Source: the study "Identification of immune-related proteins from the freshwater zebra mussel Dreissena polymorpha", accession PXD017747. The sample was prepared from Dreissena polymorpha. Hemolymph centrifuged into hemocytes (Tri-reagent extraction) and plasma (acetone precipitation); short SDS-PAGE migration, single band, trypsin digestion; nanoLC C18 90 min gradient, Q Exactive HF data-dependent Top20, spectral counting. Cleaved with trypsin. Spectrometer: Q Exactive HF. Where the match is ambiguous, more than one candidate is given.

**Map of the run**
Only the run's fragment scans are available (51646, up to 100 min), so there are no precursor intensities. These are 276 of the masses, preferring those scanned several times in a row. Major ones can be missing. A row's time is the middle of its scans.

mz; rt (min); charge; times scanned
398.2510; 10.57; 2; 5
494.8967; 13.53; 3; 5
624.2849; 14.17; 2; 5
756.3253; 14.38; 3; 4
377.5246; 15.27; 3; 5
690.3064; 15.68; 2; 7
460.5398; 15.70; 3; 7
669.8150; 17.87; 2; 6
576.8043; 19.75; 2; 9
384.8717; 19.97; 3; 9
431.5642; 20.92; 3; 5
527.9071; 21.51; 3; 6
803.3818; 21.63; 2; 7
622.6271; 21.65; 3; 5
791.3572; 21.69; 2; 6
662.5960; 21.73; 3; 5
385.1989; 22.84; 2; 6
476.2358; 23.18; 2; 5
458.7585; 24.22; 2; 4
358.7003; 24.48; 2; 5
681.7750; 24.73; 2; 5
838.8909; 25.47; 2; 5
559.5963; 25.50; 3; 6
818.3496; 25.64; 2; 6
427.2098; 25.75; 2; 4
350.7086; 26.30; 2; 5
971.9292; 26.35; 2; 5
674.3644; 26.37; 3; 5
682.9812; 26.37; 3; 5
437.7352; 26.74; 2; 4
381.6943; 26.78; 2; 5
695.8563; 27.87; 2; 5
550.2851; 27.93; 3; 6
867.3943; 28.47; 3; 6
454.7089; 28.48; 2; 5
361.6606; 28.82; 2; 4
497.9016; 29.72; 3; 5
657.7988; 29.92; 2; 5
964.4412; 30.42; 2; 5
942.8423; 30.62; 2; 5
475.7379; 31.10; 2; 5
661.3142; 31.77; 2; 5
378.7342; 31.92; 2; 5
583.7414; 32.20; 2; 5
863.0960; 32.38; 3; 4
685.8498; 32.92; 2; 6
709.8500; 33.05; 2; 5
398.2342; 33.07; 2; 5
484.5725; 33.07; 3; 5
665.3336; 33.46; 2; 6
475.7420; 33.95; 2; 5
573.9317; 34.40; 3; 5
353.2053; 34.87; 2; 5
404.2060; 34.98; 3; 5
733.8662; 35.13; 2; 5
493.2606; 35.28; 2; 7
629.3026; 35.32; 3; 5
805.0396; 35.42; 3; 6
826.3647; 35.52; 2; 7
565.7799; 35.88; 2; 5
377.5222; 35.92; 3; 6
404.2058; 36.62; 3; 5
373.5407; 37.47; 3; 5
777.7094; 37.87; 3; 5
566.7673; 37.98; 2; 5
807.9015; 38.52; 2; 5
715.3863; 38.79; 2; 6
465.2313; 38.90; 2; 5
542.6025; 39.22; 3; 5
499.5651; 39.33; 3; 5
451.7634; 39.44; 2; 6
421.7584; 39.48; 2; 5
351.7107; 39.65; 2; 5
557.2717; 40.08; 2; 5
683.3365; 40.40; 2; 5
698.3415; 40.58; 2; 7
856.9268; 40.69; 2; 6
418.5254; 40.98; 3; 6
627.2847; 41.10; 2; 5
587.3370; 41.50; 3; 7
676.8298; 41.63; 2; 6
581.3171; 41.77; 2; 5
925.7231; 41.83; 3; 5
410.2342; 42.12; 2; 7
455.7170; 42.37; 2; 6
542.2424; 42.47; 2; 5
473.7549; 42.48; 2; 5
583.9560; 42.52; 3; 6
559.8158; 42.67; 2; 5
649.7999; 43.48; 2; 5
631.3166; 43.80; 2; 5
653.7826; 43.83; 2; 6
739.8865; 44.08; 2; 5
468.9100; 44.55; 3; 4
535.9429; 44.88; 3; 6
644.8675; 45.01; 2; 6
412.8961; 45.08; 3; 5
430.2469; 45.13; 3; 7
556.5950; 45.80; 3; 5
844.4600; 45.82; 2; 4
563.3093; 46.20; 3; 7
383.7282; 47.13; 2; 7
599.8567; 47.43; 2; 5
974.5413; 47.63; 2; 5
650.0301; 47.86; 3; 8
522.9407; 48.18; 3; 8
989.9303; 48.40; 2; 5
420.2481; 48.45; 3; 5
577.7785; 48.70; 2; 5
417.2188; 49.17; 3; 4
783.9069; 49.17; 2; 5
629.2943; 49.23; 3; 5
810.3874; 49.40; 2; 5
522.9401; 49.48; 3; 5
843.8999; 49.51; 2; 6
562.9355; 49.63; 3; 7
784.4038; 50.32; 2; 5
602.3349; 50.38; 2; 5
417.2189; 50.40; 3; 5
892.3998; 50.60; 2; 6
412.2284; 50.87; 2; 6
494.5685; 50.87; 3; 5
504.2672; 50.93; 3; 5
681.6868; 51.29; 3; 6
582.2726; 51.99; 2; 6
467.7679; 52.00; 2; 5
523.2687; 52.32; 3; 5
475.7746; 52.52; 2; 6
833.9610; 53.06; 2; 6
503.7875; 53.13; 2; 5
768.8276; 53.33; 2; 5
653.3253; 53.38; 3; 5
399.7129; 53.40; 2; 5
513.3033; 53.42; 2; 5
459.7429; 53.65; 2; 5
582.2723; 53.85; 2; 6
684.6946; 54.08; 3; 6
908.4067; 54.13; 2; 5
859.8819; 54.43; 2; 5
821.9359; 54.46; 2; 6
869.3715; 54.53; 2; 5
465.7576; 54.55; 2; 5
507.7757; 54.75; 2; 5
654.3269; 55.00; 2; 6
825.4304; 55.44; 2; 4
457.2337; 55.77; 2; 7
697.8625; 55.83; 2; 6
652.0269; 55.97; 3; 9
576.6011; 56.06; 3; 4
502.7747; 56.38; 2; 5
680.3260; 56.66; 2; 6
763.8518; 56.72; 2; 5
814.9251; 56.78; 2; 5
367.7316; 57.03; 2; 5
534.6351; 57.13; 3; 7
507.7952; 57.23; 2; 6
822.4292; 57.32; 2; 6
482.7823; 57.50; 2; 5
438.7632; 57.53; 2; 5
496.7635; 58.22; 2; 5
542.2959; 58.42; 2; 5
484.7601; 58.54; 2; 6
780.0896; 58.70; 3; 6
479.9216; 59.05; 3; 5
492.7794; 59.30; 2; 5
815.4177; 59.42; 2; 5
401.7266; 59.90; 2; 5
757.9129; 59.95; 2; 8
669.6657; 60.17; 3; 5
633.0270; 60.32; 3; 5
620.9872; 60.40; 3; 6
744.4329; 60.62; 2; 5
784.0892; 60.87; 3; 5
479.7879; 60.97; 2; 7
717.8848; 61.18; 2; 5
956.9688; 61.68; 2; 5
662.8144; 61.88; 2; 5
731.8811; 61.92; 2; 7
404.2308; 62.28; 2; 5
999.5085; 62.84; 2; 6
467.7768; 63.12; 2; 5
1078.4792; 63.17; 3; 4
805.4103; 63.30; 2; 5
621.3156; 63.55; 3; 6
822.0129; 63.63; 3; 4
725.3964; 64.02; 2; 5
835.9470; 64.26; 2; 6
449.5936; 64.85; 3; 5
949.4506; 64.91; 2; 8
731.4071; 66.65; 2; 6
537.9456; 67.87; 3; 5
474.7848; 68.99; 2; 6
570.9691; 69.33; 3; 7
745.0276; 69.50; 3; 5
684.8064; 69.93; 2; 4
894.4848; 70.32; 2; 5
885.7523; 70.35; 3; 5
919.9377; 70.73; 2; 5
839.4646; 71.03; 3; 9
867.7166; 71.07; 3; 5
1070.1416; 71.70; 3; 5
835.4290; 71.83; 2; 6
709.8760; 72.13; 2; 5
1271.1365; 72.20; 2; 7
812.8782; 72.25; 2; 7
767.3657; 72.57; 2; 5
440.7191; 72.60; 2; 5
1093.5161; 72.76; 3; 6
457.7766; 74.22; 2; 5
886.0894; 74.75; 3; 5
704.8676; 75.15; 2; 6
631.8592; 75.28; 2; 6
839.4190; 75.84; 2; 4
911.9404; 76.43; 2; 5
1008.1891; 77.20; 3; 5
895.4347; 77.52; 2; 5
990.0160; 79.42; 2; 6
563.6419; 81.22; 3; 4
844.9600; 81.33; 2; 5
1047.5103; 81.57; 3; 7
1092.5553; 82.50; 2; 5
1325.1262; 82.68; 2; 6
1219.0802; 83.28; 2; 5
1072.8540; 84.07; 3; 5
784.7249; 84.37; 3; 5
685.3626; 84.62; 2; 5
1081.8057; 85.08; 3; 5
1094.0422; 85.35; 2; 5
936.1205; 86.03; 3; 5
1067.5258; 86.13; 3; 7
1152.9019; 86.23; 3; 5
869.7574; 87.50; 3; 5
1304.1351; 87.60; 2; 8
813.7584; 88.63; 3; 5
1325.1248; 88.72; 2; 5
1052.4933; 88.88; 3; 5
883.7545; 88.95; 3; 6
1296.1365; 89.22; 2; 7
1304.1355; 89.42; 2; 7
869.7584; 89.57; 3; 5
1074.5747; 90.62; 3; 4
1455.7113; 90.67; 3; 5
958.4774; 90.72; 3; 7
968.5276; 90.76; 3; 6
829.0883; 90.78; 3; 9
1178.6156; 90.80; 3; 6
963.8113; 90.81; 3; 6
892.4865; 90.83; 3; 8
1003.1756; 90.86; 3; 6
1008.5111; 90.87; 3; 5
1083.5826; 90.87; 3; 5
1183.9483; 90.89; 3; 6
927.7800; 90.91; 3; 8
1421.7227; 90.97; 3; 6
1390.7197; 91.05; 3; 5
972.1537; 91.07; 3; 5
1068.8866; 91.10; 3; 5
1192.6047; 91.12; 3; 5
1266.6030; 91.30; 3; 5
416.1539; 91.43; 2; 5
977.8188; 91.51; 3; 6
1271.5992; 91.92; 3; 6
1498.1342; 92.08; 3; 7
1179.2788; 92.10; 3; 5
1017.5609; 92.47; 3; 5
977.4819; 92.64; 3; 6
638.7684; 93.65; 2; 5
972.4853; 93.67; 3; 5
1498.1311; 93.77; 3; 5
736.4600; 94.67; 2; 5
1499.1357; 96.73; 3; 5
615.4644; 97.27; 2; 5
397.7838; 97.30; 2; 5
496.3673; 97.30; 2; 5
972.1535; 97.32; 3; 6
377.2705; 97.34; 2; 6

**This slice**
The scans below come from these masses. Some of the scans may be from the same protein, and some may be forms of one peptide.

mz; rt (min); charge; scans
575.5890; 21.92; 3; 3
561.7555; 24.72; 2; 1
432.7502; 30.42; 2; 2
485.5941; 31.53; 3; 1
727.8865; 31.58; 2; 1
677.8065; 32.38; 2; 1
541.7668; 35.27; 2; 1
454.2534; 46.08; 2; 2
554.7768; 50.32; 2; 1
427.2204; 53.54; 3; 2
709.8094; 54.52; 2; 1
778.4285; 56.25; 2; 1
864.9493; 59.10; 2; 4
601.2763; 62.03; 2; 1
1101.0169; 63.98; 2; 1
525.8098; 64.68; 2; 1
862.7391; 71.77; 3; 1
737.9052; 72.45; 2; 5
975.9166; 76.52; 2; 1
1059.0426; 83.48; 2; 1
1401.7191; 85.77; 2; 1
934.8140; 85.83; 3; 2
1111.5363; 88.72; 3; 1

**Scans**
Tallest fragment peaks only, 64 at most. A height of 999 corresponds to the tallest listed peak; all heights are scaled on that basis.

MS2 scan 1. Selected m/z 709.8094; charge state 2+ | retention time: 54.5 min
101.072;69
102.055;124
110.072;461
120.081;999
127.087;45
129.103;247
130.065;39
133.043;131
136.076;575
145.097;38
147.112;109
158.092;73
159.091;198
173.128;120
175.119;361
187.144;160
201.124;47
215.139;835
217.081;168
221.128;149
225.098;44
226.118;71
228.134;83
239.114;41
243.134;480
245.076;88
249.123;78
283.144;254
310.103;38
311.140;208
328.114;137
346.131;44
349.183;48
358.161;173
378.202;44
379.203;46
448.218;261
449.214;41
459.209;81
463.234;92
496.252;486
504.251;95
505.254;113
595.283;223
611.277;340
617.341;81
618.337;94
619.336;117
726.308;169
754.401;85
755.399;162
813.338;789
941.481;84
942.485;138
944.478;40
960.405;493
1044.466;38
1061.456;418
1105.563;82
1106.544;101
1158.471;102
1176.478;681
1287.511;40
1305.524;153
Leading candidate: IEDTFSDDFSSR
Match probability: 0.99
Ion assignments: 120.081 F immonium, 215.139 a2, 813.338 y7, 1176.478 y10, 960.405 y8, 496.252 y4, 243.134 b2, 1061.456 y9, 175.119 y1, 611.277 y5, 358.161 b3, 726.308 y6, 217.081 DT internal, 1305.524 y11, 221.128 TF-CO internal, 102.055 E immonium, 1158.471 y10-H2O, 245.076 ED internal, 459.209 b4, 249.123 TF internal, 158.092 y1-NH3, 349.183 y3, 1287.511 y11-H2O

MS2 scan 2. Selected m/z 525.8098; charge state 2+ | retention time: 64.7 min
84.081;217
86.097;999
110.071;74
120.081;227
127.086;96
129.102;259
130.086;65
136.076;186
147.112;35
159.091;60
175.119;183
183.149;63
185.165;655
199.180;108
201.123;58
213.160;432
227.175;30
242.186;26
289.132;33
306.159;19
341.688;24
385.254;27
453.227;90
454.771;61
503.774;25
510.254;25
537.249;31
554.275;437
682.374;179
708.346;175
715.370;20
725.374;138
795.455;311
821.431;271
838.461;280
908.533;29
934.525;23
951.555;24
Leading candidate: unknown

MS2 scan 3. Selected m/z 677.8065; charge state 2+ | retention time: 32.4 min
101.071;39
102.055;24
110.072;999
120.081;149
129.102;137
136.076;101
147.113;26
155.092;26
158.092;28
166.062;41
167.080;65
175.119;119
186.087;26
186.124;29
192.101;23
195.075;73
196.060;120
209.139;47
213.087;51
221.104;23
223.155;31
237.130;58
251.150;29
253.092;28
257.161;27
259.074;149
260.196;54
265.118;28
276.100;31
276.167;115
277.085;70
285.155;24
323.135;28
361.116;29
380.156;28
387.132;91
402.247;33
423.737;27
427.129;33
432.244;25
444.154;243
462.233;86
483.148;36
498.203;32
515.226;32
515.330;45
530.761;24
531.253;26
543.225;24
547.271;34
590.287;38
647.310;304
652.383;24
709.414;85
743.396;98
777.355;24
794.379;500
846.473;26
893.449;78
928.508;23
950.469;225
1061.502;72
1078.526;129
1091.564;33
Leading candidate: unidentified

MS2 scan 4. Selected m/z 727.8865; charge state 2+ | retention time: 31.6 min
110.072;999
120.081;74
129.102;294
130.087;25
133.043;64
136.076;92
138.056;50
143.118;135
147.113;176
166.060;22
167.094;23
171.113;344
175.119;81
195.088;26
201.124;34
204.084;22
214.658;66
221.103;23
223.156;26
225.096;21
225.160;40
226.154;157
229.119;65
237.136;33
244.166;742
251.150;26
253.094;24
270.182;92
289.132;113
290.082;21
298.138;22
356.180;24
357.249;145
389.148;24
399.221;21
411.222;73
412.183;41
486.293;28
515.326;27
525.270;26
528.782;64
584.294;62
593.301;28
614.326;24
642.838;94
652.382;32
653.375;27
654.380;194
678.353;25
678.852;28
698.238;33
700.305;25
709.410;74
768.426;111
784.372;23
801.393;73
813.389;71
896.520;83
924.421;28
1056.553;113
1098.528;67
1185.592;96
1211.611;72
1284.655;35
Leading candidate: VAVEC(+57.02)KNPAELPK
Match probability: 0.99
Ion assignments: 244.166 y2, 171.113 b2, 129.102 y1-H2O, 654.380 y6, 147.113 y1, 226.154 y2-H2O, 357.249 y3, 143.118 a2, 1056.553 y9, 289.132 C(+57.02)K internal, 768.426 y7, 1185.592 y10, 642.838 y11++, 270.182 b3, 896.520 y8, 801.393 b7, 411.222 PAEL internal, 1211.611 b11, 1098.528 b10, 229.119 VE internal, 133.043 C(cam) immonium, 528.782 y9++, 584.294 y10-H2O++, 412.183 NPAE internal, 1284.655 y11, 201.124 VE-CO internal, 593.301 y10++, 486.293 y4, 678.852 y12++ isotope, 678.353 y12++, 130.087 y1-NH3, 389.148 VEC(+57.02) internal, 784.372 b7-NH3, 298.138 PAE internal, 290.082 EC(+57.02) internal, 399.221 b4

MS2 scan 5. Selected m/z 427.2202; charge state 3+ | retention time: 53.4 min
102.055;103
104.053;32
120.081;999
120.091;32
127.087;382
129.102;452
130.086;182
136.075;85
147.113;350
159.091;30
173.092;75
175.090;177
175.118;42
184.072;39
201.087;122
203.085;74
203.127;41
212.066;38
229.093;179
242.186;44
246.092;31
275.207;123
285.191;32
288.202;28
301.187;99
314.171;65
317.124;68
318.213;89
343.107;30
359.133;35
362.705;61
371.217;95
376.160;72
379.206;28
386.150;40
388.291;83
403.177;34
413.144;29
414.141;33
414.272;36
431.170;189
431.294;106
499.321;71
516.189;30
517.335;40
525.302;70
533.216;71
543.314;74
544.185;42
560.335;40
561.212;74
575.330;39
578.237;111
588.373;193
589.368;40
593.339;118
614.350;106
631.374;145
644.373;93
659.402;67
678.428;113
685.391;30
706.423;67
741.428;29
Leading candidate: AMNNFAAELK(+43.01)K
Match probability: 0.90
Ion assignments: 120.081 F immonium, 129.102 y1-H2O, 147.113 y1, 431.170 b4, 130.086 y1-NH3, 229.093 NN internal, 175.090 a2, 631.374 y5, 201.087 AE internal, 578.237 b5, 431.294 y3, 614.350 y5-NH3, 102.055 E immonium, 301.187 y2-NH3, 318.213 y2, 173.092 AE-CO internal, 561.212 b5-NH3, 543.314 y4-NH3, 203.085 b2, 376.160 NNF internal, 317.124 b3, 314.171 AEL internal, 560.335 y4, 414.272 y3-NH3, 403.177 a4, 414.141 b4-NH3, 104.053 M immonium, 285.191 LK(+43.01) internal, 246.092 MN internal, 685.391 y6-NH3

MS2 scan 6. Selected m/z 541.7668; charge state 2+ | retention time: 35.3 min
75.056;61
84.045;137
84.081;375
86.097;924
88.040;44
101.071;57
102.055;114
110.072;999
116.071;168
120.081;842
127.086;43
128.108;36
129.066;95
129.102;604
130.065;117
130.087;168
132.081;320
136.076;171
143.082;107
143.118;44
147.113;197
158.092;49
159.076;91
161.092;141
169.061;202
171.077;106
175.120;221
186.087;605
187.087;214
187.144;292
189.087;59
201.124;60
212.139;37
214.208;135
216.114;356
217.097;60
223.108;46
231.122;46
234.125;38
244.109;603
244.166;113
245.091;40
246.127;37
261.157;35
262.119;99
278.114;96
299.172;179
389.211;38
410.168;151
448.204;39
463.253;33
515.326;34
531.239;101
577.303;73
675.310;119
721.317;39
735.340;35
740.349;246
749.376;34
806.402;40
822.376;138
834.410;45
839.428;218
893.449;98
Leading candidate: GWVYNNTTK
Match probability: 0.98
Ion assignments: 129.102 y1-H2O, 244.109 b2, 84.081 K-NH3 immonium, 216.114 a2, 839.428 y7, 147.113 y1, 136.076 Y immonium, 130.087 y1-NH3, 463.253 y4

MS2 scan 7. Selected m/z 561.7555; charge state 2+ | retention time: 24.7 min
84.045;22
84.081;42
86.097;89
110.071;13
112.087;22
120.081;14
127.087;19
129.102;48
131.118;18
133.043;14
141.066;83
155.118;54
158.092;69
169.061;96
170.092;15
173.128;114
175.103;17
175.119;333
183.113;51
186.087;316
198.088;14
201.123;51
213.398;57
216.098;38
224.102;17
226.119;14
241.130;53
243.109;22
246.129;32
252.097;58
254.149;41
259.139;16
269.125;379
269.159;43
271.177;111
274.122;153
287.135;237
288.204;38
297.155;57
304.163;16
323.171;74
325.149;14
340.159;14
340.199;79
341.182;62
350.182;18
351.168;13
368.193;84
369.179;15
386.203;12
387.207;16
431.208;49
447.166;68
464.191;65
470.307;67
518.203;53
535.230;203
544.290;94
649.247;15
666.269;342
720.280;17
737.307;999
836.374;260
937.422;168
Leading candidate: ANTVAMAC(+57.02)ER
Match probability: 0.99
Ion assignments: 737.307 y6, 269.125 b3-H2O, 666.269 y5, 175.119 y1, 186.087 b2, 836.374 y7, 287.135 b3, 535.230 y4, 937.422 y8, 274.122 AMA internal, 173.128 TV-CO internal, 169.061 b2-NH3, 368.193 b4-H2O, 158.092 a2, 447.166 y3-NH3, 464.191 y3, 518.203 y4-NH3, 183.113 TV-H2O internal, 201.123 TV internal, 216.098 NT internal, 112.087 R-NH3 immonium, 84.045 E-H2O immonium, 720.280 y6-NH3, 259.139 a3, 304.163 y2, 649.247 y5-NH3, 369.179 b4-NH3, 133.043 C(cam) immonium, 198.088 NT-H2O internal, 386.203 b4

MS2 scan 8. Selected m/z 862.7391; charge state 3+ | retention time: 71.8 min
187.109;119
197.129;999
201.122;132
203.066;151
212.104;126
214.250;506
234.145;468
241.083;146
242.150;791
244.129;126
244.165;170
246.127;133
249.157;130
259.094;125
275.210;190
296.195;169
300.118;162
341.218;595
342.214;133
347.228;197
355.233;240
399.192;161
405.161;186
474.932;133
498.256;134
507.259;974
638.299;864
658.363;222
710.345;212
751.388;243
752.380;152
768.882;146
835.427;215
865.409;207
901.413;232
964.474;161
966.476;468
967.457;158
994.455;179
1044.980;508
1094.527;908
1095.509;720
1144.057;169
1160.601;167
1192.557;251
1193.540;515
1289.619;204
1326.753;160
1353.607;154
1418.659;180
Leading candidate: SDPVVSYRETVEEESQIMC(+57.02)LSK
Match probability: 0.99
Ion assignments: 197.129 PV internal, 507.259 y4, 1094.527 y18++, 638.299 y5, 242.150 QI internal, 1095.509 y9, 1044.980 y17++, 966.476 y8, 234.145 y2, 1192.557 y20++, 751.388 y6, 347.228 y3, 405.161 IMC(+57.02) internal, 1144.057 y19++, 296.195 PVV internal, 300.118 b3, 399.192 b4, 1353.607 y11, 203.066 b2, 241.083 EE-H2O internal, 498.256 b5, 201.122 TV internal, 259.094 EE internal, 187.109 VS internal

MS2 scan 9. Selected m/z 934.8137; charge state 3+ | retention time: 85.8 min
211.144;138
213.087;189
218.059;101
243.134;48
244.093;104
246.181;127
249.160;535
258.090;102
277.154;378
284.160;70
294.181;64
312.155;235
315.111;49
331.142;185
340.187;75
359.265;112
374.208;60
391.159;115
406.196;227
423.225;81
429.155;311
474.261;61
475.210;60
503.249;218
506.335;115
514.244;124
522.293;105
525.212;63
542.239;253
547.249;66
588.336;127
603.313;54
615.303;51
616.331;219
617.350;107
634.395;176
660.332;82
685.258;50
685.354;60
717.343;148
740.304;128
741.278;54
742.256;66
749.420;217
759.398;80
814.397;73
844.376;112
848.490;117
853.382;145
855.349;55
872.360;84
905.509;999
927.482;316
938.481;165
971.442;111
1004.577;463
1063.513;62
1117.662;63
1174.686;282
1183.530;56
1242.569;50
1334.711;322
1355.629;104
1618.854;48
Leading candidate: YIEPIPDVPC(+57.02)GNIC(+57.02)GLVGVDQFLVK
Match probability: 0.99
Ion assignments: 905.509 y8, 249.160 a2, 1004.577 y9, 277.154 b2, 1334.711 y12, 927.482 b8, 429.155 PC(+57.02)GN internal, 1174.686 y11, 542.239 PC(+57.02)GNI internal, 312.155 PDV internal, 406.196 b3, 616.331 b5, 503.249 b4, 749.420 y6, 213.087 PD internal, 331.142 IC(+57.02)G internal, 634.395 y5, 938.481 y17++, 211.144 PI internal, 246.181 y2, 588.336 a5, 848.490 y7, 506.335 y4, 391.159 DQF internal, 359.265 y3, 522.293 PIPDV internal, 1355.629 b12, 244.093 DQ internal, 258.090 PC(+57.02) internal, 218.059 C(+57.02)G internal, 423.225 PIPD internal, 340.187 IEP internal, 1117.662 y10, 315.111 PC(+57.02)G internal, 1618.854 y15, 243.134 IE internal

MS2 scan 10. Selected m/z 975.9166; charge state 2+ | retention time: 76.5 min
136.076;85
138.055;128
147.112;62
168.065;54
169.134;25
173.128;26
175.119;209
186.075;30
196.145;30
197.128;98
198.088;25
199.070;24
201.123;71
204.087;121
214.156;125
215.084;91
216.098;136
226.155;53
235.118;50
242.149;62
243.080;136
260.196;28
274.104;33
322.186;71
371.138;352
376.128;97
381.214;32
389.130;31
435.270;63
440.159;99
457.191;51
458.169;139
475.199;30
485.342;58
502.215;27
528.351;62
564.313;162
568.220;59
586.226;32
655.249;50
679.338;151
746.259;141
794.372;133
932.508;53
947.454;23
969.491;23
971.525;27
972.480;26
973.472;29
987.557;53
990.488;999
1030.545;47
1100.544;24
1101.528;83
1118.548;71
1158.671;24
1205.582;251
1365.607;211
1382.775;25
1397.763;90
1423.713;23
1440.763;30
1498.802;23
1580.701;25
Leading candidate: C(+39.99)VQSQC(+57.02)SQPVDDELFR
Match probability: 0.75
Ion assignments: 990.488 y8, 371.138 b3, 1205.582 y10, 1365.607 y11, 175.119 y1, 564.313 y4, 679.338 y5, 746.259 b6, 458.169 b4, 243.080 b2, 216.098 QS internal, 794.372 y6, 440.159 b4-H2O, 197.128 PV internal, 376.128 SQC(+57.02) internal, 215.084 a2, 1101.528 y9-NH3, 322.186 y2, 1118.548 y9, 435.270 y3, 568.220 b5-H2O, 586.226 b5, 972.480 y8-H2O, 1580.701 y13, 198.088 QS-H2O internal, 169.134 PV-CO internal, 1100.544 y9-H2O

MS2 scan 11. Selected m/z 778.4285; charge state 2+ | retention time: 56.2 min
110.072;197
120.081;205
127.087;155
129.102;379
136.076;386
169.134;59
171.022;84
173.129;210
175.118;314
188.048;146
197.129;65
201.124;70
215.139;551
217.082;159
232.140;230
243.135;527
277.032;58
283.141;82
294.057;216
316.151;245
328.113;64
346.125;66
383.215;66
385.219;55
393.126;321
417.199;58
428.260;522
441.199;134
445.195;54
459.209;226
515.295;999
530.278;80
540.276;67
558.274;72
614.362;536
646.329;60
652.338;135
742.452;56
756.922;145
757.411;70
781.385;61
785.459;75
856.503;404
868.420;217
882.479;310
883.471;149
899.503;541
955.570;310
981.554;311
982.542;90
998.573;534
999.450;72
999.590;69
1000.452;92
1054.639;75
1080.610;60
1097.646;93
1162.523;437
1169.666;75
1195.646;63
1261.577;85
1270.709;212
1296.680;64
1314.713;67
Leading candidate: LETDVVNK(+43.01)VSPVGR
Match probability: 0.90
Ion assignments: 515.295 y5, 215.139 a2, 899.503 y8, 614.362 y6, 998.573 y9, 243.135 b2, 428.260 y4, 175.118 y1, 981.554 y9-NH3, 882.479 y8-NH3, 316.151 TDV internal, 232.140 y2, 459.209 b4, 217.082 TD internal, 441.199 b4-H2O, 1097.646 y10, 530.278 a5, 785.459 y7, 558.274 b5, 346.125 ETD internal, 197.129 PV internal, 1296.680 y12-NH3, 328.113 ETD-H2O internal, 1195.646 y11-NH3, 1080.610 y10-NH3, 169.134 PV-CO internal, 385.219 VNK(+43.01) internal, 445.195 ETDV internal

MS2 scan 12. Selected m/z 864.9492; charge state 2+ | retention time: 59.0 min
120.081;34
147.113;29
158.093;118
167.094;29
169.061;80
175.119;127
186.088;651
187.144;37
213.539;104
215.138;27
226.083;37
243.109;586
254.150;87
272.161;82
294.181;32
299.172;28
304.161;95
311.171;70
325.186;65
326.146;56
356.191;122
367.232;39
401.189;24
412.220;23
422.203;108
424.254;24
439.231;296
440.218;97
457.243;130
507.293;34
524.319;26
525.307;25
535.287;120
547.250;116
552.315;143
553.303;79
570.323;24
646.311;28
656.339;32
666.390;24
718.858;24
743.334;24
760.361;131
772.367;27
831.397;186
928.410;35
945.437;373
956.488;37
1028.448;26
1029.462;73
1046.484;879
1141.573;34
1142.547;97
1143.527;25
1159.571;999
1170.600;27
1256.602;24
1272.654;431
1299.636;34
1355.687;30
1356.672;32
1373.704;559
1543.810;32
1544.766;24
Leading candidate: NAGLTILTNANVNEER
Match probability: 0.99
Ion assignments: 1159.571 y10, 1046.484 y9, 186.088 b2, 243.109 b3, 1373.704 y12, 1272.654 y11, 945.437 y8, 439.231 b5-H2O, 831.397 y7, 552.315 b6-H2O, 760.361 y6, 457.243 b5, 175.119 y1, 356.191 b4, 158.093 a2, 547.250 y4, 440.218 b5-NH3, 1142.547 y10-NH3, 304.161 y2, 254.150 GLT-H2O internal, 272.161 GLT internal, 169.061 b2-NH3, 553.303 b6-NH3, 1029.462 y9-NH3, 187.144 LT-CO internal, 226.083 b3-NH3, 928.410 y8-NH3, 1141.573 y10-H2O, 1543.810 y14, 1356.672 y12-NH3, 1355.687 y12-H2O, 646.311 y5, 215.138 LT internal, 570.323 b6, 743.334 y6-NH3, 666.390 b7-NH3

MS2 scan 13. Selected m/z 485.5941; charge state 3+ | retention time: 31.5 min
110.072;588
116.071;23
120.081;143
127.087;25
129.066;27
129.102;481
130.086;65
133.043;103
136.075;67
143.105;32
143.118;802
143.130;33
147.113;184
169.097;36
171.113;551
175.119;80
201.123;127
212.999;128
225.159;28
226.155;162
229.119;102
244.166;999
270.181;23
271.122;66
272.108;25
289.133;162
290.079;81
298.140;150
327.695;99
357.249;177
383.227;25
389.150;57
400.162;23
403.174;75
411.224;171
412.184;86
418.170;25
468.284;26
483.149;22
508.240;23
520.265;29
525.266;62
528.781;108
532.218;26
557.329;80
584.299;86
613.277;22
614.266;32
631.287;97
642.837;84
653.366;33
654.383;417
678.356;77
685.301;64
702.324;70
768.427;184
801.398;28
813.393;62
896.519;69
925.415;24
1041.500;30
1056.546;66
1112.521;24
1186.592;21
The same neutral mass as scan 4, in a different charge state and at about the same time. Recurring here: scan 4's y3, y6, y7, y8, y9, y9++, y11++ and y12++.
Leading candidate: VAVEC(+57.02)KNPAELPK
Match probability: 0.99
Ion assignments: 244.166 y2, 143.118 a2, 171.113 b2, 129.102 y1-H2O, 654.383 y6, 768.427 y7, 147.113 y1, 357.249 y3, 411.224 PAEL internal, 226.155 y2-H2O, 289.133 C(+57.02)K internal, 298.140 PAE internal, 201.123 VE-CO internal, 528.781 y9++, 133.043 C(cam) immonium, 229.119 VE internal, 327.695 y6++, 584.299 y10-H2O++, 412.184 NPAE internal, 642.837 y11++, 290.079 EC(+57.02) internal, 557.329 y5, 678.356 y12++, 403.174 C(+57.02)KN internal, 896.519 y8, 1056.546 y9, 130.086 y1-NH3, 389.150 VEC(+57.02) internal, 169.097 PA internal, 520.265 y9-NH3++, 801.398 b7, 532.218 EC(+57.02)KN internal, 468.284 y4-H2O, 270.181 b3

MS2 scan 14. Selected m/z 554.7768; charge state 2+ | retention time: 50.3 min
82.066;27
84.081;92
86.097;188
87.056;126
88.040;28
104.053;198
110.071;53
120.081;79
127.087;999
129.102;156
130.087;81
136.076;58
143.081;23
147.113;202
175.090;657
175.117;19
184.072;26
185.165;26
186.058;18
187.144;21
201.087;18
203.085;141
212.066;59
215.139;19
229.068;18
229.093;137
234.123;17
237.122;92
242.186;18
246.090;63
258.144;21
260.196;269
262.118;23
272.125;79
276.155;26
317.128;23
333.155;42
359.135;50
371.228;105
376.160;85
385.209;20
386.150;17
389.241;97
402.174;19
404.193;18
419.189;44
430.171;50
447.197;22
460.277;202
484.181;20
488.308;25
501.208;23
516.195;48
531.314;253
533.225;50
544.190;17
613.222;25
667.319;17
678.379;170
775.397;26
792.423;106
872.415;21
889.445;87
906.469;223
Compared with scan 5, the neutral mass is about 171.10 Da lighter. Shared peaks include scan 5's b2, b3 and y1. Moved by the same mass: that scan's y3 to 260.196 (y2 here), y4 to 389.241 (y3 here), y5 to 460.277 (y4 here).
Leading candidate: AMNNFAAELK
Match probability: 0.99
Ion assignments: 175.090 a2, 260.196 y2, 531.314 y5, 906.469 y8, 460.277 y4, 147.113 y1, 104.053 M immonium, 86.097 L/I immonium, 678.379 y6, 129.102 y1-H2O, 203.085 b2, 229.093 NN internal, 87.056 N immonium, 792.423 y7, 371.228 y3-H2O, 389.241 y3, 84.081 K-NH3 immonium, 889.445 y8-NH3, 376.160 NNF internal, 130.087 y1-NH3, 272.125 AAE internal, 120.081 F immonium, 246.090 MN internal, 419.189 FAAE internal, 333.155 NFA internal, 775.397 y7-NH3, 143.081 AA internal, 317.128 b3, 262.118 NF internal, 447.197 NNFA internal, 385.209 AAEL internal, 201.087 AE internal, 242.186 y2-H2O, 404.193 NFAA internal, 234.123 NF-CO internal

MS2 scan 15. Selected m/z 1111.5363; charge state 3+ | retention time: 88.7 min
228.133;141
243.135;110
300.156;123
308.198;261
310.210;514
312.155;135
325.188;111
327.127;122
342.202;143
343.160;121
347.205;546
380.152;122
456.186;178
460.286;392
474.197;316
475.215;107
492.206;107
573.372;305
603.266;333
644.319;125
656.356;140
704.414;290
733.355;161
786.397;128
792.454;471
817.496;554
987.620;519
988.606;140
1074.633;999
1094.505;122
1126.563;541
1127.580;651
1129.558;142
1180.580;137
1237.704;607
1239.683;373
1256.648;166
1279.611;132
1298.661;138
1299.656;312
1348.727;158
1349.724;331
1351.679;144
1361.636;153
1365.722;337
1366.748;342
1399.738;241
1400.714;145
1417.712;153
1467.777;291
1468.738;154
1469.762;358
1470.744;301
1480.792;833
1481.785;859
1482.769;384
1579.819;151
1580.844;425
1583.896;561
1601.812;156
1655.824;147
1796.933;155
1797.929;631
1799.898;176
Leading candidate: EGASFIQAYTDINM(+15.99)N(+0.98)QVAQC(+57.02)SGILMLITAR
Match probability: 0.30
Could also be: EGASFIQAYTDIN(+0.98)M(+15.99)NQVAQC(+57.02)SGILMLITAR (0.30); EGASFIQAYTDINM(+15.99)NQVAQ(+0.98)C(+57.02)SGILMLITAR (0.15); EGASFIQAYTDINM(+15.99)NQ(+0.98)VAQC(+57.02)SGILMLITAR (0.10)
Ion assignments for the first candidate: 1074.633 y10, 817.496 y7, 347.205 y3, 987.620 y9, 460.286 y4, 474.197 b5-H2O, 573.372 y5, 704.414 y6, 733.355 b7, 327.127 b4-H2O, 343.160 DIN internal, 492.206 b5

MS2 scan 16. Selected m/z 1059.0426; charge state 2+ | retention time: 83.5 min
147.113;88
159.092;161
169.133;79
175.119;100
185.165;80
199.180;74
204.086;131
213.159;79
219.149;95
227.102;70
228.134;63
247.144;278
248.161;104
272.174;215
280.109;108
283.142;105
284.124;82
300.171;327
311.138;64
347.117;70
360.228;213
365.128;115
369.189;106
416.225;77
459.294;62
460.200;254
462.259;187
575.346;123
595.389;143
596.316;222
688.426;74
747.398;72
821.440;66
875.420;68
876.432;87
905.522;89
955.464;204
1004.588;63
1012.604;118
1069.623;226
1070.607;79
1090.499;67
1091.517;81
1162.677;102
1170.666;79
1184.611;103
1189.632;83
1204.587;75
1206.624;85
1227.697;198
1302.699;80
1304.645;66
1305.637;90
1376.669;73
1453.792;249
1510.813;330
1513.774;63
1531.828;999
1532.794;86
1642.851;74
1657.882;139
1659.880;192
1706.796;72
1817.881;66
Leading candidate: IWC(+57.02)FGPEGTGPNLLIDVTK
Match probability: 0.99
Ion assignments: 1510.813 y15, 300.171 b2, 460.200 b3, 1453.792 y14, 1069.623 y10, 272.174 a2, 1227.697 y12, 462.259 y4, 159.092 W immonium, 1657.882 y16, 575.346 y5, 1012.604 y9, 365.128 C(+57.02)FG internal, 248.161 y2, 147.113 y1, 284.124 GPE internal, 1170.666 y11, 688.426 y6, 747.398 y15-NH3++

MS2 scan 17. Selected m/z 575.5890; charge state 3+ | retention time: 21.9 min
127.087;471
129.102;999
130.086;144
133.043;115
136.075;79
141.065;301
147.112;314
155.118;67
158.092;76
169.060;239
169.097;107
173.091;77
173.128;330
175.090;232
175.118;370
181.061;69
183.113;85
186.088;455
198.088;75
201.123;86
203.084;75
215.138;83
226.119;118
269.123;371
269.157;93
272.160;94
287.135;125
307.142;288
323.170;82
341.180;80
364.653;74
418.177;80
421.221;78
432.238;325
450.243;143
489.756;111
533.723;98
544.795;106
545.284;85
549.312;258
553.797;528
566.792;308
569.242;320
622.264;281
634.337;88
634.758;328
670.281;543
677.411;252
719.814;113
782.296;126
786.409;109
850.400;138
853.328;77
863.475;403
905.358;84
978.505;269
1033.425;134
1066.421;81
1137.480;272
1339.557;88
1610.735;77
Against scan 7, the neutral mass is about 602.25 Da heavier. Shared peaks include that scan's b2 and b3. Shifted by that mass: scan 7's y4 to 1137.480 (y9 here), y6 to 1339.557 (y11 here).
Leading candidate: ANTVAMAC(+57.02)ERGEQC(+57.02)K
Match probability: 0.99
Ion assignments: 129.102 y1-H2O, 670.281 y11++, 186.088 b2, 269.123 b3-H2O, 634.758 y10++, 569.242 y9++, 147.112 y1, 307.142 y2, 1137.480 y9, 169.060 b2-NH3, 130.086 y1-NH3, 287.135 b3, 133.043 C(cam) immonium, 719.814 y12++, 533.723 y8++, 272.160 TVA internal, 1339.557 y11, 418.177 y3-NH3, 158.092 a2

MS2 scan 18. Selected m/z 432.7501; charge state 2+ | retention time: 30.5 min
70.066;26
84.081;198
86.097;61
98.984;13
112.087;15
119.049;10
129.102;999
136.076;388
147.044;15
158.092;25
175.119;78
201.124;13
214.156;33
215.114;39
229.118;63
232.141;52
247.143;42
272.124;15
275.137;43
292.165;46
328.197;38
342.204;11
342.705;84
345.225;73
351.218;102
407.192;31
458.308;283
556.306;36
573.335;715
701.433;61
Leading candidate: YKDLLGR
Match probability: 0.99
Ion assignments: 573.335 y5, 136.076 Y immonium, 458.308 y4, 84.081 K-NH3 immonium, 351.218 y6++, 342.705 y6-NH3++, 175.119 y1, 345.225 y3, 229.118 DL internal, 86.097 L/I immonium, 701.433 y6, 232.141 y2, 292.165 b2, 275.137 b2-NH3, 215.114 y2-NH3, 328.197 y3-NH3, 556.306 y5-NH3, 407.192 b3, 158.092 y1-NH3, 112.087 R-NH3 immonium, 201.124 DL-CO internal, 342.204 DLL internal

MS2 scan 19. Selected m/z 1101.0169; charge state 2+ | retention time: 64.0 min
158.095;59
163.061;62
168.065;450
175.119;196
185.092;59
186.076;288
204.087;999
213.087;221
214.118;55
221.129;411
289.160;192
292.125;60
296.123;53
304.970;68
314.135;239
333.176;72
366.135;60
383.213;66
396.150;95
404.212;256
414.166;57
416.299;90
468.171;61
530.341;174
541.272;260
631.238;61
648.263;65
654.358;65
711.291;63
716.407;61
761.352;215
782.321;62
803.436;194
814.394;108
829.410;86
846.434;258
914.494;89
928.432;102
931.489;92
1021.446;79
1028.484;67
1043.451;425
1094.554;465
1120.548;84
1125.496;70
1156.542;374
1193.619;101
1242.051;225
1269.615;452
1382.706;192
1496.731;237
Leading candidate: GNPDTGYNLLIDNC(+57.02)LHAADK
Match probability: 0.99
Ion assignments: 1269.615 y11, 1043.451 y9, 1156.542 y10, 541.272 y5, 404.212 y4, 314.135 PDT internal, 1496.731 y13, 1382.706 y12, 814.394 y7, 928.432 y8, 333.176 y3, 1028.484 b10-NH3, 654.358 y6, 648.263 PDTGYN internal, 468.171 b5-NH3, 366.135 b4-H2O, 296.123 PDT-H2O internal

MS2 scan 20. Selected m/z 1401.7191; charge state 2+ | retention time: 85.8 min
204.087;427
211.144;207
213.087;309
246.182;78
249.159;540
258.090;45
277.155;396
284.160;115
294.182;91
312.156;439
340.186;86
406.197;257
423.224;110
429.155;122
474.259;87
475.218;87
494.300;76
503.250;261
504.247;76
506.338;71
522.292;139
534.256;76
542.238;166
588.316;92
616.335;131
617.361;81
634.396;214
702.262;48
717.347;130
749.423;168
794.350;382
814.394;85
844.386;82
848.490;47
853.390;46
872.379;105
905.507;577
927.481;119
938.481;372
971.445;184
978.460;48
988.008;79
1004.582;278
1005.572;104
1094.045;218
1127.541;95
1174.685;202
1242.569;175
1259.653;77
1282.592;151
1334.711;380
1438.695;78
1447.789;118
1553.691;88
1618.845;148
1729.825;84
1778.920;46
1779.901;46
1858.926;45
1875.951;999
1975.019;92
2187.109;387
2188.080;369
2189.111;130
The same neutral mass as scan 9, at another charge and at about the same time. Recurring here: that scan's y6, y7, y8, y9, y11, y12, y15 and y17++.
Leading candidate: YIEPIPDVPC(+57.02)GNIC(+57.02)GLVGVDQFLVK
Match probability: 0.99
Ion assignments: 1875.951 y17, 905.507 y8, 249.159 a2, 312.156 PDV internal, 277.155 b2, 2187.109 y20, 1334.711 y12, 938.481 y17++, 213.087 PD internal, 1004.582 y9, 503.250 b4, 406.197 b3, 1094.045 y20++, 634.396 y5, 211.144 PI internal, 1174.685 y11, 749.423 y6, 542.238 PC(+57.02)GNI internal, 1618.845 y15, 522.292 PIPDV internal, 616.335 b5, 429.155 PC(+57.02)GN internal, 927.481 b8, 1447.789 y13, 423.224 PIPD internal, 1975.019 y18, 340.186 IEP internal, 617.361 y5-NH3, 988.008 y18++, 246.182 y2, 504.247 DQFL internal, 506.338 y4, 848.490 y7, 1778.920 y16, 1858.926 y17-NH3, 258.090 PC(+57.02) internal

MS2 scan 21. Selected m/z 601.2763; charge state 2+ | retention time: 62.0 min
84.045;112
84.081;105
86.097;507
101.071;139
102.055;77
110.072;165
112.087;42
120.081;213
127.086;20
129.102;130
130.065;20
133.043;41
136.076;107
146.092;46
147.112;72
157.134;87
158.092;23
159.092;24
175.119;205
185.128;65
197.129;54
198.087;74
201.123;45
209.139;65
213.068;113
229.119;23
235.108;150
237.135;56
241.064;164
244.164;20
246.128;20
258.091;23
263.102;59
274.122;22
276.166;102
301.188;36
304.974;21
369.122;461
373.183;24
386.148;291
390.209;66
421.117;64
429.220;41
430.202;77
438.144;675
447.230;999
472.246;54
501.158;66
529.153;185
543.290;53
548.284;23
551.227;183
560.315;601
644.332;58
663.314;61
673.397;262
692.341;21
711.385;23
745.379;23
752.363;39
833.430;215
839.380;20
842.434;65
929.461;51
Leading candidate: no confident match

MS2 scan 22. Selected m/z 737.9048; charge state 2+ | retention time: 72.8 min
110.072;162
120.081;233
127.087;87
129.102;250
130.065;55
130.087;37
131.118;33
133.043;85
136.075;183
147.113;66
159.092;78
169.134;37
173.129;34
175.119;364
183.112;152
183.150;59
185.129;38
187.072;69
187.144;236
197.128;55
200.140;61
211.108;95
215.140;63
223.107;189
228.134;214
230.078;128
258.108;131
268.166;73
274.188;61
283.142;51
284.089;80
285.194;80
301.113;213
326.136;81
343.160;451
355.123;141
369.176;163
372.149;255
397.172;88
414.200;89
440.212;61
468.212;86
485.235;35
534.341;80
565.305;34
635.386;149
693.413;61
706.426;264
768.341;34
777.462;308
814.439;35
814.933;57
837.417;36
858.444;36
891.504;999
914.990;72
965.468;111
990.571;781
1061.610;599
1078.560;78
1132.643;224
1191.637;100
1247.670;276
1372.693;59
Leading candidate: N(+0.98)ANIALVFSFLHK
Match probability: 0.85
Ion assignments: 990.571 y8, 1061.610 y9, 129.102 y1-H2O, 120.081 F immonium, 301.113 b3, 110.072 H immonium, 1191.637 b11, 414.200 b4, 397.172 b4-NH3, 468.212 b5-NH3, 284.089 b3-NH3, 1078.560 b10, 187.072 b2, 147.113 y1, 130.087 y1-NH3, 485.235 b5

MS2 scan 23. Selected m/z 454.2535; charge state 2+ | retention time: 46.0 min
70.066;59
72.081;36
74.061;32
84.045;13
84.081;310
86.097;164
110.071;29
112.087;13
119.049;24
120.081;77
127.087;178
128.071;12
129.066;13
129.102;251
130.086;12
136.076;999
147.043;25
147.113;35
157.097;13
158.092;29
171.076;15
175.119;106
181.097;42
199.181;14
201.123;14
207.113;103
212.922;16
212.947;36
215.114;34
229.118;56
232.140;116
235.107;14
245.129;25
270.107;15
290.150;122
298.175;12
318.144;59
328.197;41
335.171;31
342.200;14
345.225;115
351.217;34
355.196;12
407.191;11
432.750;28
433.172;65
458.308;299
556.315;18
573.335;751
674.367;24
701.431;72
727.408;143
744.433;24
Compared with scan 18, this peptide measures about 43.01 Da heavier. Recurring here: that scan's y1, y2, y3, y4 and y5. Shifted by that mass: scan 18's b2 to 335.171, y6 to 744.433.
Leading candidate: YK(+43.01)DLLGR
Match probability: 0.60
Could also be: (+43.01)-YKDLLGR (0.25)
Ion assignments for the first candidate: 136.076 Y immonium, 573.335 y5, 458.308 y4, 86.097 L/I immonium, 727.408 y6-NH3, 232.140 y2, 345.225 y3, 175.119 y1, 433.172 b3-NH3, 318.144 b2-NH3, 229.118 DL internal, 328.197 y3-NH3, 215.114 y2-NH3, 335.171 b2, 158.092 y1-NH3, 744.433 y6, 342.200 DLL internal, 201.123 DL-CO internal, 112.087 R-NH3 immonium

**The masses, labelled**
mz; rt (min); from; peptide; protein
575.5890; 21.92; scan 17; ANTVAMAC(+57.02)ERGEQC(+57.02)K; NTR domain-containing protein (A0A9D4E2J1)
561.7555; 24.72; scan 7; ANTVAMAC(+57.02)ER; NTR domain-containing protein (A0A9D4E2J1)
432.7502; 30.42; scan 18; YKDLLGR; NTR domain-containing protein (A0A9D4E2J1)
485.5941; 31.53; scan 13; VAVEC(+57.02)KNPAELPK; Tr-type G domain-containing protein (A0A9D4K7C8)
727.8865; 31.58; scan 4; VAVEC(+57.02)KNPAELPK; Tr-type G domain-containing protein (A0A9D4K7C8)
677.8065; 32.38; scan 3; not assigned; -
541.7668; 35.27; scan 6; GWVYNNTTK; Uncharacterized protein (A0A9D4N6S4)
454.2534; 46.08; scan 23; YK(+43.01)DLLGR (site uncertain); NTR domain-containing protein (A0A9D4E2J1)
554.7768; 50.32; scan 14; AMNNFAAELK; NTR domain-containing protein (A0A9D4E2J1)
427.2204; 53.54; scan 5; AMNNFAAELK(+43.01)K; NTR domain-containing protein (A0A9D4E2J1)
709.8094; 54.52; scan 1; IEDTFSDDFSSR; a variant or close relative of Alpha-macroglobulin receptor-binding domain-containing protein (A0A9D4DQS4)
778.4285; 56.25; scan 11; LETDVVNK(+43.01)VSPVGR; Uncharacterized protein (A0A9D4I9E0)
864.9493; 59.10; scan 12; NAGLTILTNANVNEER; Uncharacterized protein (A0A9D4I9E0)
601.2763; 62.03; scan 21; not assigned; -
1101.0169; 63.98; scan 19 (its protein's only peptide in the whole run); GNPDTGYNLLIDNC(+57.02)LHAADK; Uncharacterized protein (A0A9D4BI75) (rests on one peptide)
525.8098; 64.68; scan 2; not assigned; -
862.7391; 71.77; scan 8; SDPVVSYRETVEEESQIMC(+57.02)LSK; Tr-type G domain-containing protein (A0A9D4K7C8)
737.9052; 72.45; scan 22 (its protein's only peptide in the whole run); N(+0.98)ANIALVFSFLHK; MHD domain-containing protein (A0A9D4K228) (rests on one peptide)
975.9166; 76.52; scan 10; C(+39.99)VQSQC(+57.02)SQPVDDELFR (uncertain); NTR domain-containing protein (A0A9D4E2J1), if the peptide is right
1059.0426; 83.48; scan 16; IWC(+57.02)FGPEGTGPNLLIDVTK; Tr-type G domain-containing protein (A0A9D4K7C8)
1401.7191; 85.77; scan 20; YIEPIPDVPC(+57.02)GNIC(+57.02)GLVGVDQFLVK; Tr-type G domain-containing protein (A0A9D4K7C8)
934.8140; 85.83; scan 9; YIEPIPDVPC(+57.02)GNIC(+57.02)GLVGVDQFLVK; Tr-type G domain-containing protein (A0A9D4K7C8)
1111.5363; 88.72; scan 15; EGASFIQAYTDINM(+15.99)N(+0.98)QVAQC(+57.02)SGILMLITAR (uncertain); Uncharacterized protein (A0A9D4I9E0)

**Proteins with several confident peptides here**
- Scans 4, 8, 9, 13, 16 and 20: 4 peptides of Tr-type G domain-containing protein (DPMN_107685, A0A9D4K7C8). These scans cover residues 451-475, 501-513, 567-588 and 643-661 of its 689 residues.
- Scans 5, 7, 14, 17, 18 and 23: 5 peptides of NTR domain-containing protein (DPMN_172131, A0A9D4E2J1). These scans cover residues 1566-1580 and 1724-1741 of its 1747 residues. Scan 10 may belong here too.
- Scans 11, 12 and 15: 3 peptides of Uncharacterized protein (DPMN_189342, A0A9D4I9E0). These scans cover residues 85-114, 133-146 and 249-264 of its 770 residues.